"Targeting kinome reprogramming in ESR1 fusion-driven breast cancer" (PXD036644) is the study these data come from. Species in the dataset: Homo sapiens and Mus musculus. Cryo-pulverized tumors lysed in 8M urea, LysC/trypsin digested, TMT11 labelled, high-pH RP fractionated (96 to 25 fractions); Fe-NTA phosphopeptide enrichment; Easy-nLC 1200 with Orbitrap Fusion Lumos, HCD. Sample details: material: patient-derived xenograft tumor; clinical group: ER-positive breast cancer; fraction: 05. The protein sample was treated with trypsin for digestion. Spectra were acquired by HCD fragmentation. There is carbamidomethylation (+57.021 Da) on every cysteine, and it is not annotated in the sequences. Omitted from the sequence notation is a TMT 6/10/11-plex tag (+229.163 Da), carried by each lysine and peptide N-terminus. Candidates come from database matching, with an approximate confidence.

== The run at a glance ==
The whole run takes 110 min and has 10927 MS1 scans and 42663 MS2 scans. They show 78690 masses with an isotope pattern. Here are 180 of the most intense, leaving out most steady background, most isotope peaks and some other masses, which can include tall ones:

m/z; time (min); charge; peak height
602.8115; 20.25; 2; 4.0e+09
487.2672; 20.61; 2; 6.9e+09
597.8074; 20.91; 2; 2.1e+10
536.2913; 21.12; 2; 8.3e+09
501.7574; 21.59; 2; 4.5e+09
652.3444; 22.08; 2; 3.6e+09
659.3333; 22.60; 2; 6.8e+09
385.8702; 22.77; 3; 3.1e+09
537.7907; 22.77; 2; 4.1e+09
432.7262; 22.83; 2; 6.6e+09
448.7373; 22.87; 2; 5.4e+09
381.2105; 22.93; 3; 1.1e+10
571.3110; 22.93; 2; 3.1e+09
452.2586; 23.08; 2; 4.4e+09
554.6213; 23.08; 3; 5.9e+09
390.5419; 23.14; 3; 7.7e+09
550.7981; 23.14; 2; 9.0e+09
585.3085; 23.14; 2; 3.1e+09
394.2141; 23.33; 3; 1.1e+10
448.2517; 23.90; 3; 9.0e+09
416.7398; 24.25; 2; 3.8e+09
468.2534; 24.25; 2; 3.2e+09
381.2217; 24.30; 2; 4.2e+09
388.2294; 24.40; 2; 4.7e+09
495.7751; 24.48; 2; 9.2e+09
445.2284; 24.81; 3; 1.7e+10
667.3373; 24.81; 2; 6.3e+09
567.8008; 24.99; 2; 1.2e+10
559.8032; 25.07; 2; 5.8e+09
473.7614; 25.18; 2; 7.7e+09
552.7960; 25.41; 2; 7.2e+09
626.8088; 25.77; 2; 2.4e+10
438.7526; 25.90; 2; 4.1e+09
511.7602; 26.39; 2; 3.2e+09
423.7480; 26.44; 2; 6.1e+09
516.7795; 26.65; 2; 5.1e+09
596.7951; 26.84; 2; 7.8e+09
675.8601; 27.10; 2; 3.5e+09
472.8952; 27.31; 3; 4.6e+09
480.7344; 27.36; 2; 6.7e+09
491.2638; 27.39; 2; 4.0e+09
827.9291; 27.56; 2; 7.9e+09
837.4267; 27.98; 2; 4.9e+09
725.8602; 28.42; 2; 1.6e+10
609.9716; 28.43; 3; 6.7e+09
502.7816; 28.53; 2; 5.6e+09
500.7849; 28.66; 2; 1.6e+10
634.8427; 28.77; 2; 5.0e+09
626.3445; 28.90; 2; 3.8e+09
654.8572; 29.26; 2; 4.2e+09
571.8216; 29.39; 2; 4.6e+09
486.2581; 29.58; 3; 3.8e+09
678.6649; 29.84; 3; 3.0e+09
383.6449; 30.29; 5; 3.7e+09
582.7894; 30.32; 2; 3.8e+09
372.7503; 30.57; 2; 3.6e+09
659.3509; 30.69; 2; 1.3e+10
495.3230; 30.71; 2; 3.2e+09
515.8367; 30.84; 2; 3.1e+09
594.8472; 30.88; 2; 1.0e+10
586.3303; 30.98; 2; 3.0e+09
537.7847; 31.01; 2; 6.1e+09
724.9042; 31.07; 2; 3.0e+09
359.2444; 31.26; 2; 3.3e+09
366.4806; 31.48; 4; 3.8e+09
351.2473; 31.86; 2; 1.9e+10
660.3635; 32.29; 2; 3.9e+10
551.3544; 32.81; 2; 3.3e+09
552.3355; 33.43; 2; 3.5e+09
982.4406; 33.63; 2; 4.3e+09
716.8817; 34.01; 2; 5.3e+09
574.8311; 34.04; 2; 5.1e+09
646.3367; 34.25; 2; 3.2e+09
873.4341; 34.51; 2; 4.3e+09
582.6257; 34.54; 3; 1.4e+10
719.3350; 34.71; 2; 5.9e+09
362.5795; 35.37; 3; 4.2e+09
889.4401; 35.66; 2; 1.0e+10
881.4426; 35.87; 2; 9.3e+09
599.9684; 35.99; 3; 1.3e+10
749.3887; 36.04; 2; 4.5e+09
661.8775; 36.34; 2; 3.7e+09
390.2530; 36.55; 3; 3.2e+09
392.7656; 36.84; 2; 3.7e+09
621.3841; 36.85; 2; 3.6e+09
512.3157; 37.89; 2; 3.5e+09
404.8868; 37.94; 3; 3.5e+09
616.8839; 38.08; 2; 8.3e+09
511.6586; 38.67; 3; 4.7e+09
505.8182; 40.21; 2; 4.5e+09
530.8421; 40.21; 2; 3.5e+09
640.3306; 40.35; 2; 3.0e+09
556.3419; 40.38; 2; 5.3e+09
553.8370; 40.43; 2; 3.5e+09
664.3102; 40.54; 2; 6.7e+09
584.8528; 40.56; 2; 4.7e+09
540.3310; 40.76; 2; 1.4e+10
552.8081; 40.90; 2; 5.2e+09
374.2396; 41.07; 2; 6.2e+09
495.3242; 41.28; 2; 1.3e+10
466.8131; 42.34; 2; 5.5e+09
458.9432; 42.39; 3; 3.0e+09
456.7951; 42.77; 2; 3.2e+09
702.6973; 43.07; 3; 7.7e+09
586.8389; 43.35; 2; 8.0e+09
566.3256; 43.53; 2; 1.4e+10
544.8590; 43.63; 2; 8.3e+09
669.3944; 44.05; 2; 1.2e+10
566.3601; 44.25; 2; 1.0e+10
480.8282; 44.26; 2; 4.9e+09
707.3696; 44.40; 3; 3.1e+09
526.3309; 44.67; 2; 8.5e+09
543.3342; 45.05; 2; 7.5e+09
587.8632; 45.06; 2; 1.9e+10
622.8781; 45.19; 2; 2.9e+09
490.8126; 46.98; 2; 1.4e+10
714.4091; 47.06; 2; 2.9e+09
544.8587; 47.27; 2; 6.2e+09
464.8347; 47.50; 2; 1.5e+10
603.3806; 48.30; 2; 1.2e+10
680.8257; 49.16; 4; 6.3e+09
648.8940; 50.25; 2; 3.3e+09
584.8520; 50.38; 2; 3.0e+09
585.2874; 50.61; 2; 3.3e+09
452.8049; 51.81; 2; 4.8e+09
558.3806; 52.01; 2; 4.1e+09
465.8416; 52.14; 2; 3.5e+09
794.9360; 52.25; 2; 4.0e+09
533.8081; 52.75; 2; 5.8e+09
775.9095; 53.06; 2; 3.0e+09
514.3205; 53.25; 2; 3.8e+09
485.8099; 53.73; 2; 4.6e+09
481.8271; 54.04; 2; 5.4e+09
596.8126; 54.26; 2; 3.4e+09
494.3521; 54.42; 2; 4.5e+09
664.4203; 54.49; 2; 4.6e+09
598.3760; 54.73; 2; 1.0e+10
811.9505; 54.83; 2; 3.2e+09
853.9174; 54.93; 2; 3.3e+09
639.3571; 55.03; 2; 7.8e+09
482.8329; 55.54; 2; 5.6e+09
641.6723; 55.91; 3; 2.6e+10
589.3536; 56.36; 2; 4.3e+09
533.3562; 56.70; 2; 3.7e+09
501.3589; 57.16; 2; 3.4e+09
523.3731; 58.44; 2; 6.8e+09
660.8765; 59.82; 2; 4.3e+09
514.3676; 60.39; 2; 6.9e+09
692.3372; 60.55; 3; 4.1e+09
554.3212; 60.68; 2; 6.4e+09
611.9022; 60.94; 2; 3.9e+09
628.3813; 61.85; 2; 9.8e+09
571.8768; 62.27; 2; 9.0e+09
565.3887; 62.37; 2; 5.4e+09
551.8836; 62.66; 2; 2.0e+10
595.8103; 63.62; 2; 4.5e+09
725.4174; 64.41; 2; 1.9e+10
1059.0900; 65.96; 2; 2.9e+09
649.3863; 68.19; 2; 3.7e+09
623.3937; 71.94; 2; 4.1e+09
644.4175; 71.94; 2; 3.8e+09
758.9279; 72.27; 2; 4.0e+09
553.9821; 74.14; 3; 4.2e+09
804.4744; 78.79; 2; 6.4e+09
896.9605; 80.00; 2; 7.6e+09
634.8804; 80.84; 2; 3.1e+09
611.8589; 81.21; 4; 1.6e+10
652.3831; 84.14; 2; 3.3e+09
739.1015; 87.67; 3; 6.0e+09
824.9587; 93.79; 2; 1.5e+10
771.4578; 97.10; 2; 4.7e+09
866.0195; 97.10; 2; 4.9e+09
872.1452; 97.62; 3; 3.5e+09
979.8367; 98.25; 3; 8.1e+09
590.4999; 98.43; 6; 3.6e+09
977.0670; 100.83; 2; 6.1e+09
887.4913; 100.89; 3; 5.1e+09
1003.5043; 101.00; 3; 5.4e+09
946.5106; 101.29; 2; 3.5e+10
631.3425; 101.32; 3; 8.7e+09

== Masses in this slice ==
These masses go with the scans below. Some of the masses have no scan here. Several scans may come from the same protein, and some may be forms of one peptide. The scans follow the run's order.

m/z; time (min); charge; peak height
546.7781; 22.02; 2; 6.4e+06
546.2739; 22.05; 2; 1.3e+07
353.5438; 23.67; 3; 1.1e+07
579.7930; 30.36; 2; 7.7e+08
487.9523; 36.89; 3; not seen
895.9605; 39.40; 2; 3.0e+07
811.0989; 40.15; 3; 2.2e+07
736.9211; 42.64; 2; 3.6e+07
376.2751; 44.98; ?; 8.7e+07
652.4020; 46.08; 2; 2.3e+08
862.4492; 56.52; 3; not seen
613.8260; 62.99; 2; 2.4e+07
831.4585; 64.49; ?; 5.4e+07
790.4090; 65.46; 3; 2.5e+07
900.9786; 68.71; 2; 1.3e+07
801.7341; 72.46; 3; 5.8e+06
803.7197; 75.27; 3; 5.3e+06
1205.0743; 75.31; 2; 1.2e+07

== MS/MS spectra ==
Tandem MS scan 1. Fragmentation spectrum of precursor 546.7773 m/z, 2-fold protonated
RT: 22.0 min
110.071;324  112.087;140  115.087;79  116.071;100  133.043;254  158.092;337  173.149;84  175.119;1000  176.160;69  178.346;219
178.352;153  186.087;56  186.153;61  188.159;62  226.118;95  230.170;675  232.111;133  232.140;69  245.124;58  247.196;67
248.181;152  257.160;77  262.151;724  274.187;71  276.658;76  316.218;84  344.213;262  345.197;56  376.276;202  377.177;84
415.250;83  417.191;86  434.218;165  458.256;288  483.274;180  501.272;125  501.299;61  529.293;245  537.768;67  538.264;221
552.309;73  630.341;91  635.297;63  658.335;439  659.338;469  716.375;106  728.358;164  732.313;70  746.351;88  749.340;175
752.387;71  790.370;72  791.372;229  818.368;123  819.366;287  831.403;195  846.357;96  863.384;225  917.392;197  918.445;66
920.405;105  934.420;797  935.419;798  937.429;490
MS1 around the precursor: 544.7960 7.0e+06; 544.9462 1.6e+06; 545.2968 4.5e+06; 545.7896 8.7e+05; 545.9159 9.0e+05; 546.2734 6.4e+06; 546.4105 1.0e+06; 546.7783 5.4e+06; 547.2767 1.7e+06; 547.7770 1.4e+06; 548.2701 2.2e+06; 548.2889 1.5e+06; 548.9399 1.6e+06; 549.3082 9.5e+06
Top hit: NNAECVR picked at isotope +1 0.99
Peak identities:
175.119 y1
230.170 whole tag
659.338 b4 iso1
658.335 b4
158.092 y1-NH3
458.256 b2
819.366 b5 iso1
344.213 b1
133.043 immonium C(cam)
529.293 b3
791.372 a5 iso1
538.264 precursor-NH3++ iso1
434.218 y3
112.087 immonium R-NH3
818.368 b5
630.341 a4
417.191 y3-NH3
316.218 a1
257.160 y2-NH3
790.370 a5
274.187 y2
537.768 precursor-NH3++
501.299 a3

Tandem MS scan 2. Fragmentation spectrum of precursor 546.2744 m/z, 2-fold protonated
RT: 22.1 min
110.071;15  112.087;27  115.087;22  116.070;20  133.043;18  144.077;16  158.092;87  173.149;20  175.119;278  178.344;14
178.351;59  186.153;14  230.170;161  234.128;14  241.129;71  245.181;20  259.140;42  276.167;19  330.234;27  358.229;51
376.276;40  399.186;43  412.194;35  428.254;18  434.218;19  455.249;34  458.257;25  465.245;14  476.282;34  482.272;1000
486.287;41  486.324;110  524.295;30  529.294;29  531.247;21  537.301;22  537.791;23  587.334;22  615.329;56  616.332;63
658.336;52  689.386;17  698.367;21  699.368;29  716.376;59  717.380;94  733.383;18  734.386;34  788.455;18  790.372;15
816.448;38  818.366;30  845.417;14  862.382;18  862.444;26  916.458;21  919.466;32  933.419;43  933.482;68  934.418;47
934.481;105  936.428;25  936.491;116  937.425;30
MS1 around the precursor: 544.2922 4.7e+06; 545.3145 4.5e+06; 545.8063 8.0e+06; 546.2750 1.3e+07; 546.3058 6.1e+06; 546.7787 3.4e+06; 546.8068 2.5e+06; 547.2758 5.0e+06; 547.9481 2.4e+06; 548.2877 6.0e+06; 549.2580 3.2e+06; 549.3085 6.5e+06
Top hit: NNAECVR 0.75; QDANCVR 0.15
Peak identities (best match):
175.119 y1
230.170 whole tag
158.092 y1-NH3
658.336 b4
818.366 b5
529.294 b3
112.087 immonium R-NH3
458.257 b2
434.218 y3
133.043 immonium C(cam)
790.372 a5

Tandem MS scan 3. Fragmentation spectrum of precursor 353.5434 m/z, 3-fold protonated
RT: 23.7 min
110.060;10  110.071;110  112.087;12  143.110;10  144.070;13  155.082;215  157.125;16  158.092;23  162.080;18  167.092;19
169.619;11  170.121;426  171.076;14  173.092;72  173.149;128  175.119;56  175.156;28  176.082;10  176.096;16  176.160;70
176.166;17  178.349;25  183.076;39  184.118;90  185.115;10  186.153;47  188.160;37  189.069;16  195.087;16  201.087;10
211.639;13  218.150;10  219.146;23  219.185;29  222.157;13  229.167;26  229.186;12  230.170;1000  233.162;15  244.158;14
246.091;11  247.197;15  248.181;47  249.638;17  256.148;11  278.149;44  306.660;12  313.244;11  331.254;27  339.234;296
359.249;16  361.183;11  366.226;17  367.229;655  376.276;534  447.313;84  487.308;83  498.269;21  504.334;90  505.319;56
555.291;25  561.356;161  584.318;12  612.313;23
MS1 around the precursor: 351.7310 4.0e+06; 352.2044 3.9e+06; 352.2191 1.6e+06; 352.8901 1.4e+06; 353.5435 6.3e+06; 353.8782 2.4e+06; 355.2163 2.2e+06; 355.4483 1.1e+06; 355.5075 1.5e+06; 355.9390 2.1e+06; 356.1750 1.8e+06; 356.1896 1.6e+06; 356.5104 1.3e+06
Top hit: not identified

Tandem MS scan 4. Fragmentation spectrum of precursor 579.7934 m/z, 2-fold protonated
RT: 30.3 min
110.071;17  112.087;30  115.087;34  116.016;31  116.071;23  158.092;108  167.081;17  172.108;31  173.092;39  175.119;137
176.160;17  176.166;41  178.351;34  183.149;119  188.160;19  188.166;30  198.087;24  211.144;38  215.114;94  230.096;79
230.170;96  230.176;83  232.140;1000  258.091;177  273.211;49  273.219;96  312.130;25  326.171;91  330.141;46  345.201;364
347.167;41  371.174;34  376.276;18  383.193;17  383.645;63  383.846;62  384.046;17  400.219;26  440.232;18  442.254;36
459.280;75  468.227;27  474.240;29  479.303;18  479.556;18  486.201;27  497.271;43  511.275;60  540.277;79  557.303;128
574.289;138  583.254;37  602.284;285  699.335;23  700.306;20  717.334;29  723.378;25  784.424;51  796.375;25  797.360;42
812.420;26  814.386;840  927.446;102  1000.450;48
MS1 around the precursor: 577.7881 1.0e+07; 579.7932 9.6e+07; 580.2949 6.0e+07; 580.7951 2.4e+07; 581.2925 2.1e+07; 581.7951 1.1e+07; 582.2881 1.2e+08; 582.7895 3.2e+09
Top hit: DPCPIDGR 0.99
Peak identities:
232.140 y2
814.386 y7
345.201 b1
602.284 b3
258.091 int PC
574.289 a3
175.119 y1
557.303 y5
183.149 int PI-CO
158.092 y1-NH3
927.446 b6
230.170 whole tag
215.114 y2-NH3
326.171 int PID
230.096 int PC-CO
540.277 y5-NH3
784.424 a5
330.141 y3-NH3
797.360 y7-NH3
347.167 y3
211.144 int PI
583.254 int PCPID
442.254 b2
371.174 int CPI
112.087 immonium R-NH3
717.334 y6
468.227 int PCPI
486.201 int CPID
812.420 b5
796.375 y7-H2O
699.335 b4
700.306 y6-NH3
383.193 int PIDG

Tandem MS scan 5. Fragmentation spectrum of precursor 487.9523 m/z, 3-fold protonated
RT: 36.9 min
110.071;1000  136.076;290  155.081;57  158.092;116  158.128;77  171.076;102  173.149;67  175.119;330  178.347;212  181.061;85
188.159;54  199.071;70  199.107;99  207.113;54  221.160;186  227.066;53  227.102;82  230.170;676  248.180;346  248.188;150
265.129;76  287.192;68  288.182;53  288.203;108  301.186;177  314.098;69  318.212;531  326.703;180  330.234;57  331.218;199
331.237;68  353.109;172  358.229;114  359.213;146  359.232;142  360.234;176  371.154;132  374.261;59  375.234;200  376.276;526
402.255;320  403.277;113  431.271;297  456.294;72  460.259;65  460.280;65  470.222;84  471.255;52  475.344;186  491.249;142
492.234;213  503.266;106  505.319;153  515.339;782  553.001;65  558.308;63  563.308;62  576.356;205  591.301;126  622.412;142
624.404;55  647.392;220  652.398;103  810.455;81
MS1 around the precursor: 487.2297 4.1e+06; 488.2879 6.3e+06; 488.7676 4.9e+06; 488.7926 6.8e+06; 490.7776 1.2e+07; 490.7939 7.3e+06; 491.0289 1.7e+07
Top hit: TALHYAAEK 0.99
Peak identities:
110.071 immonium H
515.339 b3
230.170 whole tag
376.276 y1
402.255 b2
136.076 immonium Y
647.392 y4
576.356 y3
331.218 b1
326.703 b4++
505.319 y2
652.398 b4
810.455 y5
374.261 a2
624.404 a4

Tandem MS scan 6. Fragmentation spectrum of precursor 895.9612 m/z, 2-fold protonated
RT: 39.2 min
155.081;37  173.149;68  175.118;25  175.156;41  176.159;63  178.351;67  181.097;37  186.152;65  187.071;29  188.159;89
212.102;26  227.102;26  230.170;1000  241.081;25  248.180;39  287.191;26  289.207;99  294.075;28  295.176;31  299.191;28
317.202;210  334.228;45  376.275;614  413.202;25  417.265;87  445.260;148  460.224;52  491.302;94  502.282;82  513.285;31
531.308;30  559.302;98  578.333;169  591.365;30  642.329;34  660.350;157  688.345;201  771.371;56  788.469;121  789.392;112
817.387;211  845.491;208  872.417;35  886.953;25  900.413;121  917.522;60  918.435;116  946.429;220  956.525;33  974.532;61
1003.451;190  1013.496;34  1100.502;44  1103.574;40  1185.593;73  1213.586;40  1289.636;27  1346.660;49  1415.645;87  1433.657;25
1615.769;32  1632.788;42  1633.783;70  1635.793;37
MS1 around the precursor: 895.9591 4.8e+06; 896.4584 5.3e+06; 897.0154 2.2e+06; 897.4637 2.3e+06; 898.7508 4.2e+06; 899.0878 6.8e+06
Top hit: SQGGEEEGPLSDK 0.99
Peak identities:
230.170 whole tag
376.275 y1
946.429 b7
817.387 b6
317.202 b1
845.491 y6
688.345 b5
1003.451 b8
578.333 y3
660.350 a5
445.260 b2
788.469 y5
918.435 a7
789.392 a6
289.207 a1
559.302 b4
491.302 y2
417.265 a2
1415.645 b12
502.282 b3
1185.593 a10
974.532 y7
1346.660 y11
1100.502 b9
1103.574 y8
1213.586 b10
155.081 int GP
956.525 y7-H2O
531.308 a4
187.071 int GE
1289.636 y10
886.953 precursor-H2O++
413.202 int PLSD

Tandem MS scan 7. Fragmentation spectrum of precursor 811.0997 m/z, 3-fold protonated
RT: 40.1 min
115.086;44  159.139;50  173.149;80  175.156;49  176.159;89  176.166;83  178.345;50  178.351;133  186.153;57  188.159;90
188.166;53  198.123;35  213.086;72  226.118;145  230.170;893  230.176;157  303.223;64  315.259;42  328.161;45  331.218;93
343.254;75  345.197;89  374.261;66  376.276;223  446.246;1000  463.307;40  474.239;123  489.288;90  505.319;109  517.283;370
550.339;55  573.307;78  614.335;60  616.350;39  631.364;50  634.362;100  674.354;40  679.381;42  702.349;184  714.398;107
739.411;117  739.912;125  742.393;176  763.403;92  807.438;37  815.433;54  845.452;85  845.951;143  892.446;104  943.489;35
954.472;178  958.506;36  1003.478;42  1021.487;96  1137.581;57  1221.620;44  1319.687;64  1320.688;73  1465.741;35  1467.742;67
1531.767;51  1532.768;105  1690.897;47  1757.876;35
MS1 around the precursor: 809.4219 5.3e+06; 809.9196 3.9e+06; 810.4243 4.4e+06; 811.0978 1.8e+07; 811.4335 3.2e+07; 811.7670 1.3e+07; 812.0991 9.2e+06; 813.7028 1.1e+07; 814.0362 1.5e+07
Top hit: TDAPQPDVKEEEEEK 0.99
Peak identities:
446.246 b2
230.170 whole tag
517.283 b3
376.276 y1
954.472 b7
742.393 b5
226.118 int PQ
845.951 y10++ iso1
739.912 y8++ iso1
739.411 y8++
505.319 y2
714.398 a5
892.446 y5
634.362 y3
1021.487 y6
331.218 b1
763.403 y4
489.288 a3
845.452 y10++
213.086 int PD
303.223 a1
614.335 b4
1003.478 y6-H2O
616.350 y3-H2O
198.123 int PQ-CO

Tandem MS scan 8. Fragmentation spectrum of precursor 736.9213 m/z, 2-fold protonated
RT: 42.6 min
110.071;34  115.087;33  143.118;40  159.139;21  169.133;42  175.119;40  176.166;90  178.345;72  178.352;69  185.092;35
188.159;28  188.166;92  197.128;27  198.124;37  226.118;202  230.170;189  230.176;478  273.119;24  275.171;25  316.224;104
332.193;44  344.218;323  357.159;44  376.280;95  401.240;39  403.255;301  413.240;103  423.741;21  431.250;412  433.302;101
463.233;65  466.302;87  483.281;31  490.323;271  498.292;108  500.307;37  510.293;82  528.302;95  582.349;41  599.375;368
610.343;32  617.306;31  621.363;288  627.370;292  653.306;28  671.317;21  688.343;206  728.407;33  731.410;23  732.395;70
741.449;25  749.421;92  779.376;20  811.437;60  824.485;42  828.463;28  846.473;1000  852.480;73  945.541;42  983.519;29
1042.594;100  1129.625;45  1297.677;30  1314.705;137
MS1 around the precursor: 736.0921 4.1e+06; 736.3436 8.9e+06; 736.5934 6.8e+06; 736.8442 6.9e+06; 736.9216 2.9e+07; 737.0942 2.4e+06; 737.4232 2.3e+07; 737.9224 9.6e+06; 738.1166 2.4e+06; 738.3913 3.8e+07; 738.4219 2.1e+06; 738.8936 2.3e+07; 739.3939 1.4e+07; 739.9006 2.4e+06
Top hit: NSPVPQMGGK 0.99
Peak identities:
846.473 y6
431.250 b2
599.375 a4
344.218 b1
403.255 a2
627.370 b4
621.363 y4
490.323 y3
226.118 int PQ
230.170 whole tag
316.224 a1
413.240 b2-H2O
433.302 y2
1042.594 y8
376.280 y1
528.302 b3
749.421 y5
510.293 b3-H2O
852.480 b6
732.395 y5-NH3
1129.625 y9
357.159 int PQM
945.541 y7
824.485 a6
169.133 int PV-CO
500.307 a3
198.124 int PQ-CO
185.092 int SP
728.407 precursor-NH3++
610.343 b4-NH3
983.519 b7
197.128 int PV
423.741 y6++

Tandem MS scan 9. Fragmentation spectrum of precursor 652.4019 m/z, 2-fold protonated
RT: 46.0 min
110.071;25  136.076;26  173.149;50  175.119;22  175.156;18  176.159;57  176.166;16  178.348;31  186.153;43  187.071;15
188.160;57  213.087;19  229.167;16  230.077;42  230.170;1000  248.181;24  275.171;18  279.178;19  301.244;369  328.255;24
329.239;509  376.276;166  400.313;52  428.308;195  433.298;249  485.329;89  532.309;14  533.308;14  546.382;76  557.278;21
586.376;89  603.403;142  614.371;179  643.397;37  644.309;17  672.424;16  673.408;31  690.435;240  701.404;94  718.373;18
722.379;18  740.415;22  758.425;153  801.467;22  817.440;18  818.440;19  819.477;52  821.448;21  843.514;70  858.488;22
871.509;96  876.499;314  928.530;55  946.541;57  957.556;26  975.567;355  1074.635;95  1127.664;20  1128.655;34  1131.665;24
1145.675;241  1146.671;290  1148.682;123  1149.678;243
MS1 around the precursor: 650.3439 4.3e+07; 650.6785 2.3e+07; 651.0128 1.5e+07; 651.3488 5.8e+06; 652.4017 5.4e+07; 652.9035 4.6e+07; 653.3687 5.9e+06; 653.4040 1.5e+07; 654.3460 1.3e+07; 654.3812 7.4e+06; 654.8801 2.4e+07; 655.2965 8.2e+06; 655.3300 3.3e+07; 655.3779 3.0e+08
Top hit: VVGESGLGK 0.99
Peak identities:
230.170 whole tag
329.239 b1
301.244 a1
975.567 y8
876.499 y7
433.298 y2
690.435 y5
428.308 b2
614.371 b4
376.276 y1
758.425 b6
603.403 y4
871.509 b7
701.404 b5
485.329 b3
586.376 y4-NH3
546.382 y3
843.514 a7
928.530 b8
400.313 a2
819.477 y6
643.397 precursor-H2O++
673.408 y5-NH3
957.556 y8-H2O
740.415 b6-H2O
858.488 y7-H2O
801.467 y6-H2O
672.424 y5-H2O
187.071 int GE

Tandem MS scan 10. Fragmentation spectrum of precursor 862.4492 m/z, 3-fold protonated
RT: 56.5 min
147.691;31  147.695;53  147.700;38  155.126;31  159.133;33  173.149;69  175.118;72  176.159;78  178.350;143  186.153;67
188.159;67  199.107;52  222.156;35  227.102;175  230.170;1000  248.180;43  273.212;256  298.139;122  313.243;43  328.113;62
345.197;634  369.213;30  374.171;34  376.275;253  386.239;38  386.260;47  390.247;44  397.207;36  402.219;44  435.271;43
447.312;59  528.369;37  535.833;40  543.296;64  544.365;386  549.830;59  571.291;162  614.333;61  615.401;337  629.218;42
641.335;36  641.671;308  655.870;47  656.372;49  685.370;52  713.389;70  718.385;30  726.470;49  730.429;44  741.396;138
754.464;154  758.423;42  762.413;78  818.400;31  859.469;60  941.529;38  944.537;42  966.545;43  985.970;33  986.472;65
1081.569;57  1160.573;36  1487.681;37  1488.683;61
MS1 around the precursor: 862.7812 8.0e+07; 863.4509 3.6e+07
Top hit: DPEAVKPDDWDEDAPAK 0.99
Peak identities:
230.170 whole tag
345.197 b1
544.365 y3
615.401 y4
376.275 y1
571.291 b3
754.464 int PEAVK
741.396 b5
298.139 int PEA
713.389 b9++
986.472 b13++ iso1
543.296 a3
328.113 int PDD
1488.683 y11 iso1
859.469 y6
447.312 y2
549.830 b6++
685.370 int KPDD
656.372 b8++ iso1
655.870 b8++
730.429 y5
629.218 int PDDWD
528.369 int AVK
1487.681 y11
397.207 int PEAV
1160.573 y8
985.970 b13++

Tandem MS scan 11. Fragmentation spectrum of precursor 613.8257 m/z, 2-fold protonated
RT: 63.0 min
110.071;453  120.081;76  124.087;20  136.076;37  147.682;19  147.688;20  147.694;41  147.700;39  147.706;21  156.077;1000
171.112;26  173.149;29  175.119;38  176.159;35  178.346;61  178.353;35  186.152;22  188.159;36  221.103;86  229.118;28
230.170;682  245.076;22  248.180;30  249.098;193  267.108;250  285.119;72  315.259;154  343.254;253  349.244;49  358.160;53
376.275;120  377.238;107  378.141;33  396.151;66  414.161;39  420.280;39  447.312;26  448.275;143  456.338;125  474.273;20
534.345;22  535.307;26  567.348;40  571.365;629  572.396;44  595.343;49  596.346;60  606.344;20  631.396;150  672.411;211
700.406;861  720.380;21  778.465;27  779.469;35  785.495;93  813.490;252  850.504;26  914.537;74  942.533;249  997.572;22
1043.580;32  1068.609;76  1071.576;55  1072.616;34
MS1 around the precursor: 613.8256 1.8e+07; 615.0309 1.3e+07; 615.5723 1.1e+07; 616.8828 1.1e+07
Top hit: ILDEIEEH 0.99
Peak identities:
156.077 y1
700.406 b4
230.170 whole tag
571.365 b3
110.071 immonium H
343.254 b1
813.490 b5
267.108 y2-H2O
942.533 b6
672.411 a4
315.259 a1
456.338 b2
785.495 a5
914.537 a6
285.119 y2
396.151 y3-H2O
1071.576 b7
358.160 int LDE
414.161 y3
1043.580 a7
229.118 int LD
245.076 int DE

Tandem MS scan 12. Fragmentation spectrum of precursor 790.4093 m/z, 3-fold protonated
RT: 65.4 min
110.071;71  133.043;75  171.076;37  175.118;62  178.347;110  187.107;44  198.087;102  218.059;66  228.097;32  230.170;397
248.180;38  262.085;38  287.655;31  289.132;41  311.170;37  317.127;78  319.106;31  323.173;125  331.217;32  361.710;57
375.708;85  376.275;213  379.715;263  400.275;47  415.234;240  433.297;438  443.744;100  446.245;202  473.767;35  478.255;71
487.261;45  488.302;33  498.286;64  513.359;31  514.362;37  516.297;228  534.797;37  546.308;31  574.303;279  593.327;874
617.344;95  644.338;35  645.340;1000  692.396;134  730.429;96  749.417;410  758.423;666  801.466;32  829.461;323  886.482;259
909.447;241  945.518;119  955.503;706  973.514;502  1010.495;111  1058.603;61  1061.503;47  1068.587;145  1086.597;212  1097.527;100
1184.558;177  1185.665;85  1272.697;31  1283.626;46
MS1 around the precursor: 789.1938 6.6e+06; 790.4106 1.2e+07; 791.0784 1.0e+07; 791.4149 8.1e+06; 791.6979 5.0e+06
Top hit: TDQALAGSLVSSTCGVCGK 0.99
Peak identities:
645.340 b4
593.327 y3
955.503 b8-H2O
758.423 b5
973.514 b8
433.297 y2
749.417 y5
230.170 whole tag
829.461 b6
574.303 b3
886.482 b7
909.447 y6
376.275 y1
1086.597 b9
446.245 b2
1184.558 y9
1068.587 b9-H2O
692.396 y4
945.518 a8
1010.495 y7
1097.527 y8
730.429 a5
617.344 a4
1185.665 b10
317.127 int CGV
133.043 immonium C(cam)
218.059 int CG
1058.603 a9
1283.626 y10
187.107 int VS
262.085 int TC
801.466 a6
331.217 b1
546.308 a3
319.106 int TCG
1272.697 b11

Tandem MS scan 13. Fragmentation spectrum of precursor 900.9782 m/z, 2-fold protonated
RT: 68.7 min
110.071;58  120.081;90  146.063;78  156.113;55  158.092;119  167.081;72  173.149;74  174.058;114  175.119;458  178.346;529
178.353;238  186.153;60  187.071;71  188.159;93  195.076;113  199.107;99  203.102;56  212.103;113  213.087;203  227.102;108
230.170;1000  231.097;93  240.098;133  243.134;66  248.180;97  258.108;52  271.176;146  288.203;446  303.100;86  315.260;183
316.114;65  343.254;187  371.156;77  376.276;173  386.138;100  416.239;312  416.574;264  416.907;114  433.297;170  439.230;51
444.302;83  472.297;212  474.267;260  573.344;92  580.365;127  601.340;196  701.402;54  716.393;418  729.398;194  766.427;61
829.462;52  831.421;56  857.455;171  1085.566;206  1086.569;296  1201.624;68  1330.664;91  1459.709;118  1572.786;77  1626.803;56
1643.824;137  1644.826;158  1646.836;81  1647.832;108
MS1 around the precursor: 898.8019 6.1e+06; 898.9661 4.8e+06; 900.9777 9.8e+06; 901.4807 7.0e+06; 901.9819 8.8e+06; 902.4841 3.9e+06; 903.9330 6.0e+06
Top hit: LEEQQLDIEGELR 0.99
Peak identities:
230.170 whole tag
175.119 y1
288.203 y2
716.393 y6
474.267 y4
472.297 b2
1085.566 b7
601.340 b3
729.398 b4
343.254 b1
315.260 a1
857.455 b5
271.176 y2-NH3
158.092 y1-NH3
573.344 a3
444.302 a2
316.114 int EGE
831.421 y7
701.402 a4
829.462 a5

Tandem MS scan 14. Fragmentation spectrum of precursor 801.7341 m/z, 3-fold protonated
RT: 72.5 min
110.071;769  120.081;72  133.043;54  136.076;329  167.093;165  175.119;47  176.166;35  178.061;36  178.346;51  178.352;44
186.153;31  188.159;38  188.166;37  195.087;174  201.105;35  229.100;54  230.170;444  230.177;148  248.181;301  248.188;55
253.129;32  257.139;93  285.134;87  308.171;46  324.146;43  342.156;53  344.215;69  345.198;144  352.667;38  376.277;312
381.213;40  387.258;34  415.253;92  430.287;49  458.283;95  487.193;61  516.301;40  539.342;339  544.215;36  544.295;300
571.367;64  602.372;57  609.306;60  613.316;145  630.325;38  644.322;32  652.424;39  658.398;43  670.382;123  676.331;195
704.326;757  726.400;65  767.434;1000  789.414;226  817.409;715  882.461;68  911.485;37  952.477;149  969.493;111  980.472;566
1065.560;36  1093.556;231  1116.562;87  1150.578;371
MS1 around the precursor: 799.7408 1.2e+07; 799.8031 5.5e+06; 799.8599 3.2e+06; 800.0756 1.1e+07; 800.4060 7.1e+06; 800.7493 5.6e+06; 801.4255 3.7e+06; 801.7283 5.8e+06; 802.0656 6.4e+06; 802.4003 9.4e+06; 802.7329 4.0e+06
Top hit: NAECIYLGHFSDPMYK 0.99
Peak identities:
767.434 y4
110.071 immonium H
704.326 b4
817.409 b5
980.472 b6
230.170 whole tag
1150.578 b8
539.342 y2
136.076 immonium Y
376.277 y1
544.295 b3
1093.556 b7
789.414 a5
676.331 a4
195.087 int GH
167.093 int GH-CO
952.477 a6
670.382 y3
969.493 y6
257.139 int HF-CO
415.253 b2
285.134 int HF
1116.562 y7
120.081 immonium F
344.215 b1
882.461 y5
487.193 int HFSD
229.100 int PM
133.043 immonium C(cam)
342.156 int GHF
308.171 int LGH
516.301 a3
1065.560 a7
201.105 int PM-CO
387.258 a2
644.322 b9++

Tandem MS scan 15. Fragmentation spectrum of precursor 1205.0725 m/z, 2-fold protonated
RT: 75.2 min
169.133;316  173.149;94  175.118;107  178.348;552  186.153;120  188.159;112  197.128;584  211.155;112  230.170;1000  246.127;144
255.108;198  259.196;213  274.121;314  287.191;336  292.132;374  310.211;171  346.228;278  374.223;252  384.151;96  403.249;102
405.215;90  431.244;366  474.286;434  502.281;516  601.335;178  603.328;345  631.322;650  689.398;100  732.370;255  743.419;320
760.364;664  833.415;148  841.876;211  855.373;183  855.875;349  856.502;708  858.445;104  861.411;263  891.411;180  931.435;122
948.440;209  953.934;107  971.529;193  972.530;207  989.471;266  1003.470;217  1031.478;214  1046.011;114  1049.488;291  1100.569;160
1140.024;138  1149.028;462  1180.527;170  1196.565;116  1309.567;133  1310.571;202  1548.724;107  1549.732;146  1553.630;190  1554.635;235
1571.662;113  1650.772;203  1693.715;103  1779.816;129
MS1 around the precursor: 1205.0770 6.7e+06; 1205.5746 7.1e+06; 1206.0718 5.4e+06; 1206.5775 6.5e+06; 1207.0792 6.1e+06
Top hit: GSGAEETSTMEEDRVPVICI 0.99
Peak identities:
230.170 whole tag
856.502 y7
760.364 b6
631.322 b5
197.128 int VP
502.281 b4
474.286 a4
292.132 y2
431.244 b3
855.875 b14++ iso1
603.328 a5
287.191 b1
169.133 int VP-CO
274.121 y2-H2O
1049.488 b9
346.228 a2
861.411 b7
732.370 a6
374.223 b2
1554.635 b13 iso1
1031.478 b9-H2O
259.196 a1
948.440 b8
972.530 y8 iso1
1310.571 b11 iso1
971.529 y8
1553.630 b13
855.373 b14++
601.335 y5
310.211 int PVI
1180.527 b10
1100.569 y9
833.415 a7
1549.732 y13 iso1
1309.567 b11
1196.565 precursor-NH3++
1548.724 y13
403.249 a3
405.215 y3

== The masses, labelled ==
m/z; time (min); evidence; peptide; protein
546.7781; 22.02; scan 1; NNAECVR picked at isotope +1; ASB8
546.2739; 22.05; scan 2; NNAECVR (uncertain); ASB8, if the peptide is right
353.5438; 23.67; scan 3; unknown; -
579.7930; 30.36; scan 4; DPCPIDGR; Thbs2
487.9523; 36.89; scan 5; TALHYAAEK; ASB8
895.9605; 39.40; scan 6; SQGGEEEGPLSDK; MAF1
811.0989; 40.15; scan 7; TDAPQPDVKEEEEEK; CANX
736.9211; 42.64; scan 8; NSPVPQMGGK; Thbs2
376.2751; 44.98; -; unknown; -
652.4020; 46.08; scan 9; VVGESGLGK; SEPTIN2 (or a close relative)
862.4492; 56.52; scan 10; DPEAVKPDDWDEDAPAK; CANX
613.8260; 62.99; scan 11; ILDEIEEH; SEPTIN2
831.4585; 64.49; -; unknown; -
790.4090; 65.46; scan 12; TDQALAGSLVSSTCGVCGK; MICALL2
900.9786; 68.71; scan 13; LEEQQLDIEGELR; MICALL2
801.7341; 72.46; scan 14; NAECIYLGHFSDPMYK; Thbs2
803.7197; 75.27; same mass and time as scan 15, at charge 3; GSGAEETSTMEEDRVPVICI; MAF1
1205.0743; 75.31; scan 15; GSGAEETSTMEEDRVPVICI; MAF1

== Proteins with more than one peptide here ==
- Scans 1 and 5: 2 peptides of Ankyrin repeat and SOCS box protein 8 (ASB8, Q9H765). These scans cover residues 88-96 and 129-135 of its 288 residues. Scan 2 may belong here too.
- Scans 4, 8 and 14: 3 peptides of Thrombospondin-2 (Thbs2, Q03350, Mus musculus). These scans cover residues 465-474, 489-496 and 662-677 of its 1172 residues.
- Scans 6 and 15: 2 peptides of Repressor of RNA polymerase III transcription MAF1 homolog (MAF1, Q9H063). These scans cover residues 75-87 and 237-256 of its 256 residues.
- Scans 7 and 10: 2 peptides of Calnexin (CANX, P27824). These scans cover residues 295-311 and 517-531 of its 592 residues.
- Scans 9 and 11: 2 peptides of Septin-2 (SEPTIN2, Q15019). These scans cover residues 42-50 and 199-206 of its 361 residues. 1 of the peptides could also come from a close relative.
- Scans 12 and 13: 2 peptides of MICAL-like protein 2 (MICALL2, Q8IY33). These scans cover residues 175-193 and 807-819 of its 904 residues.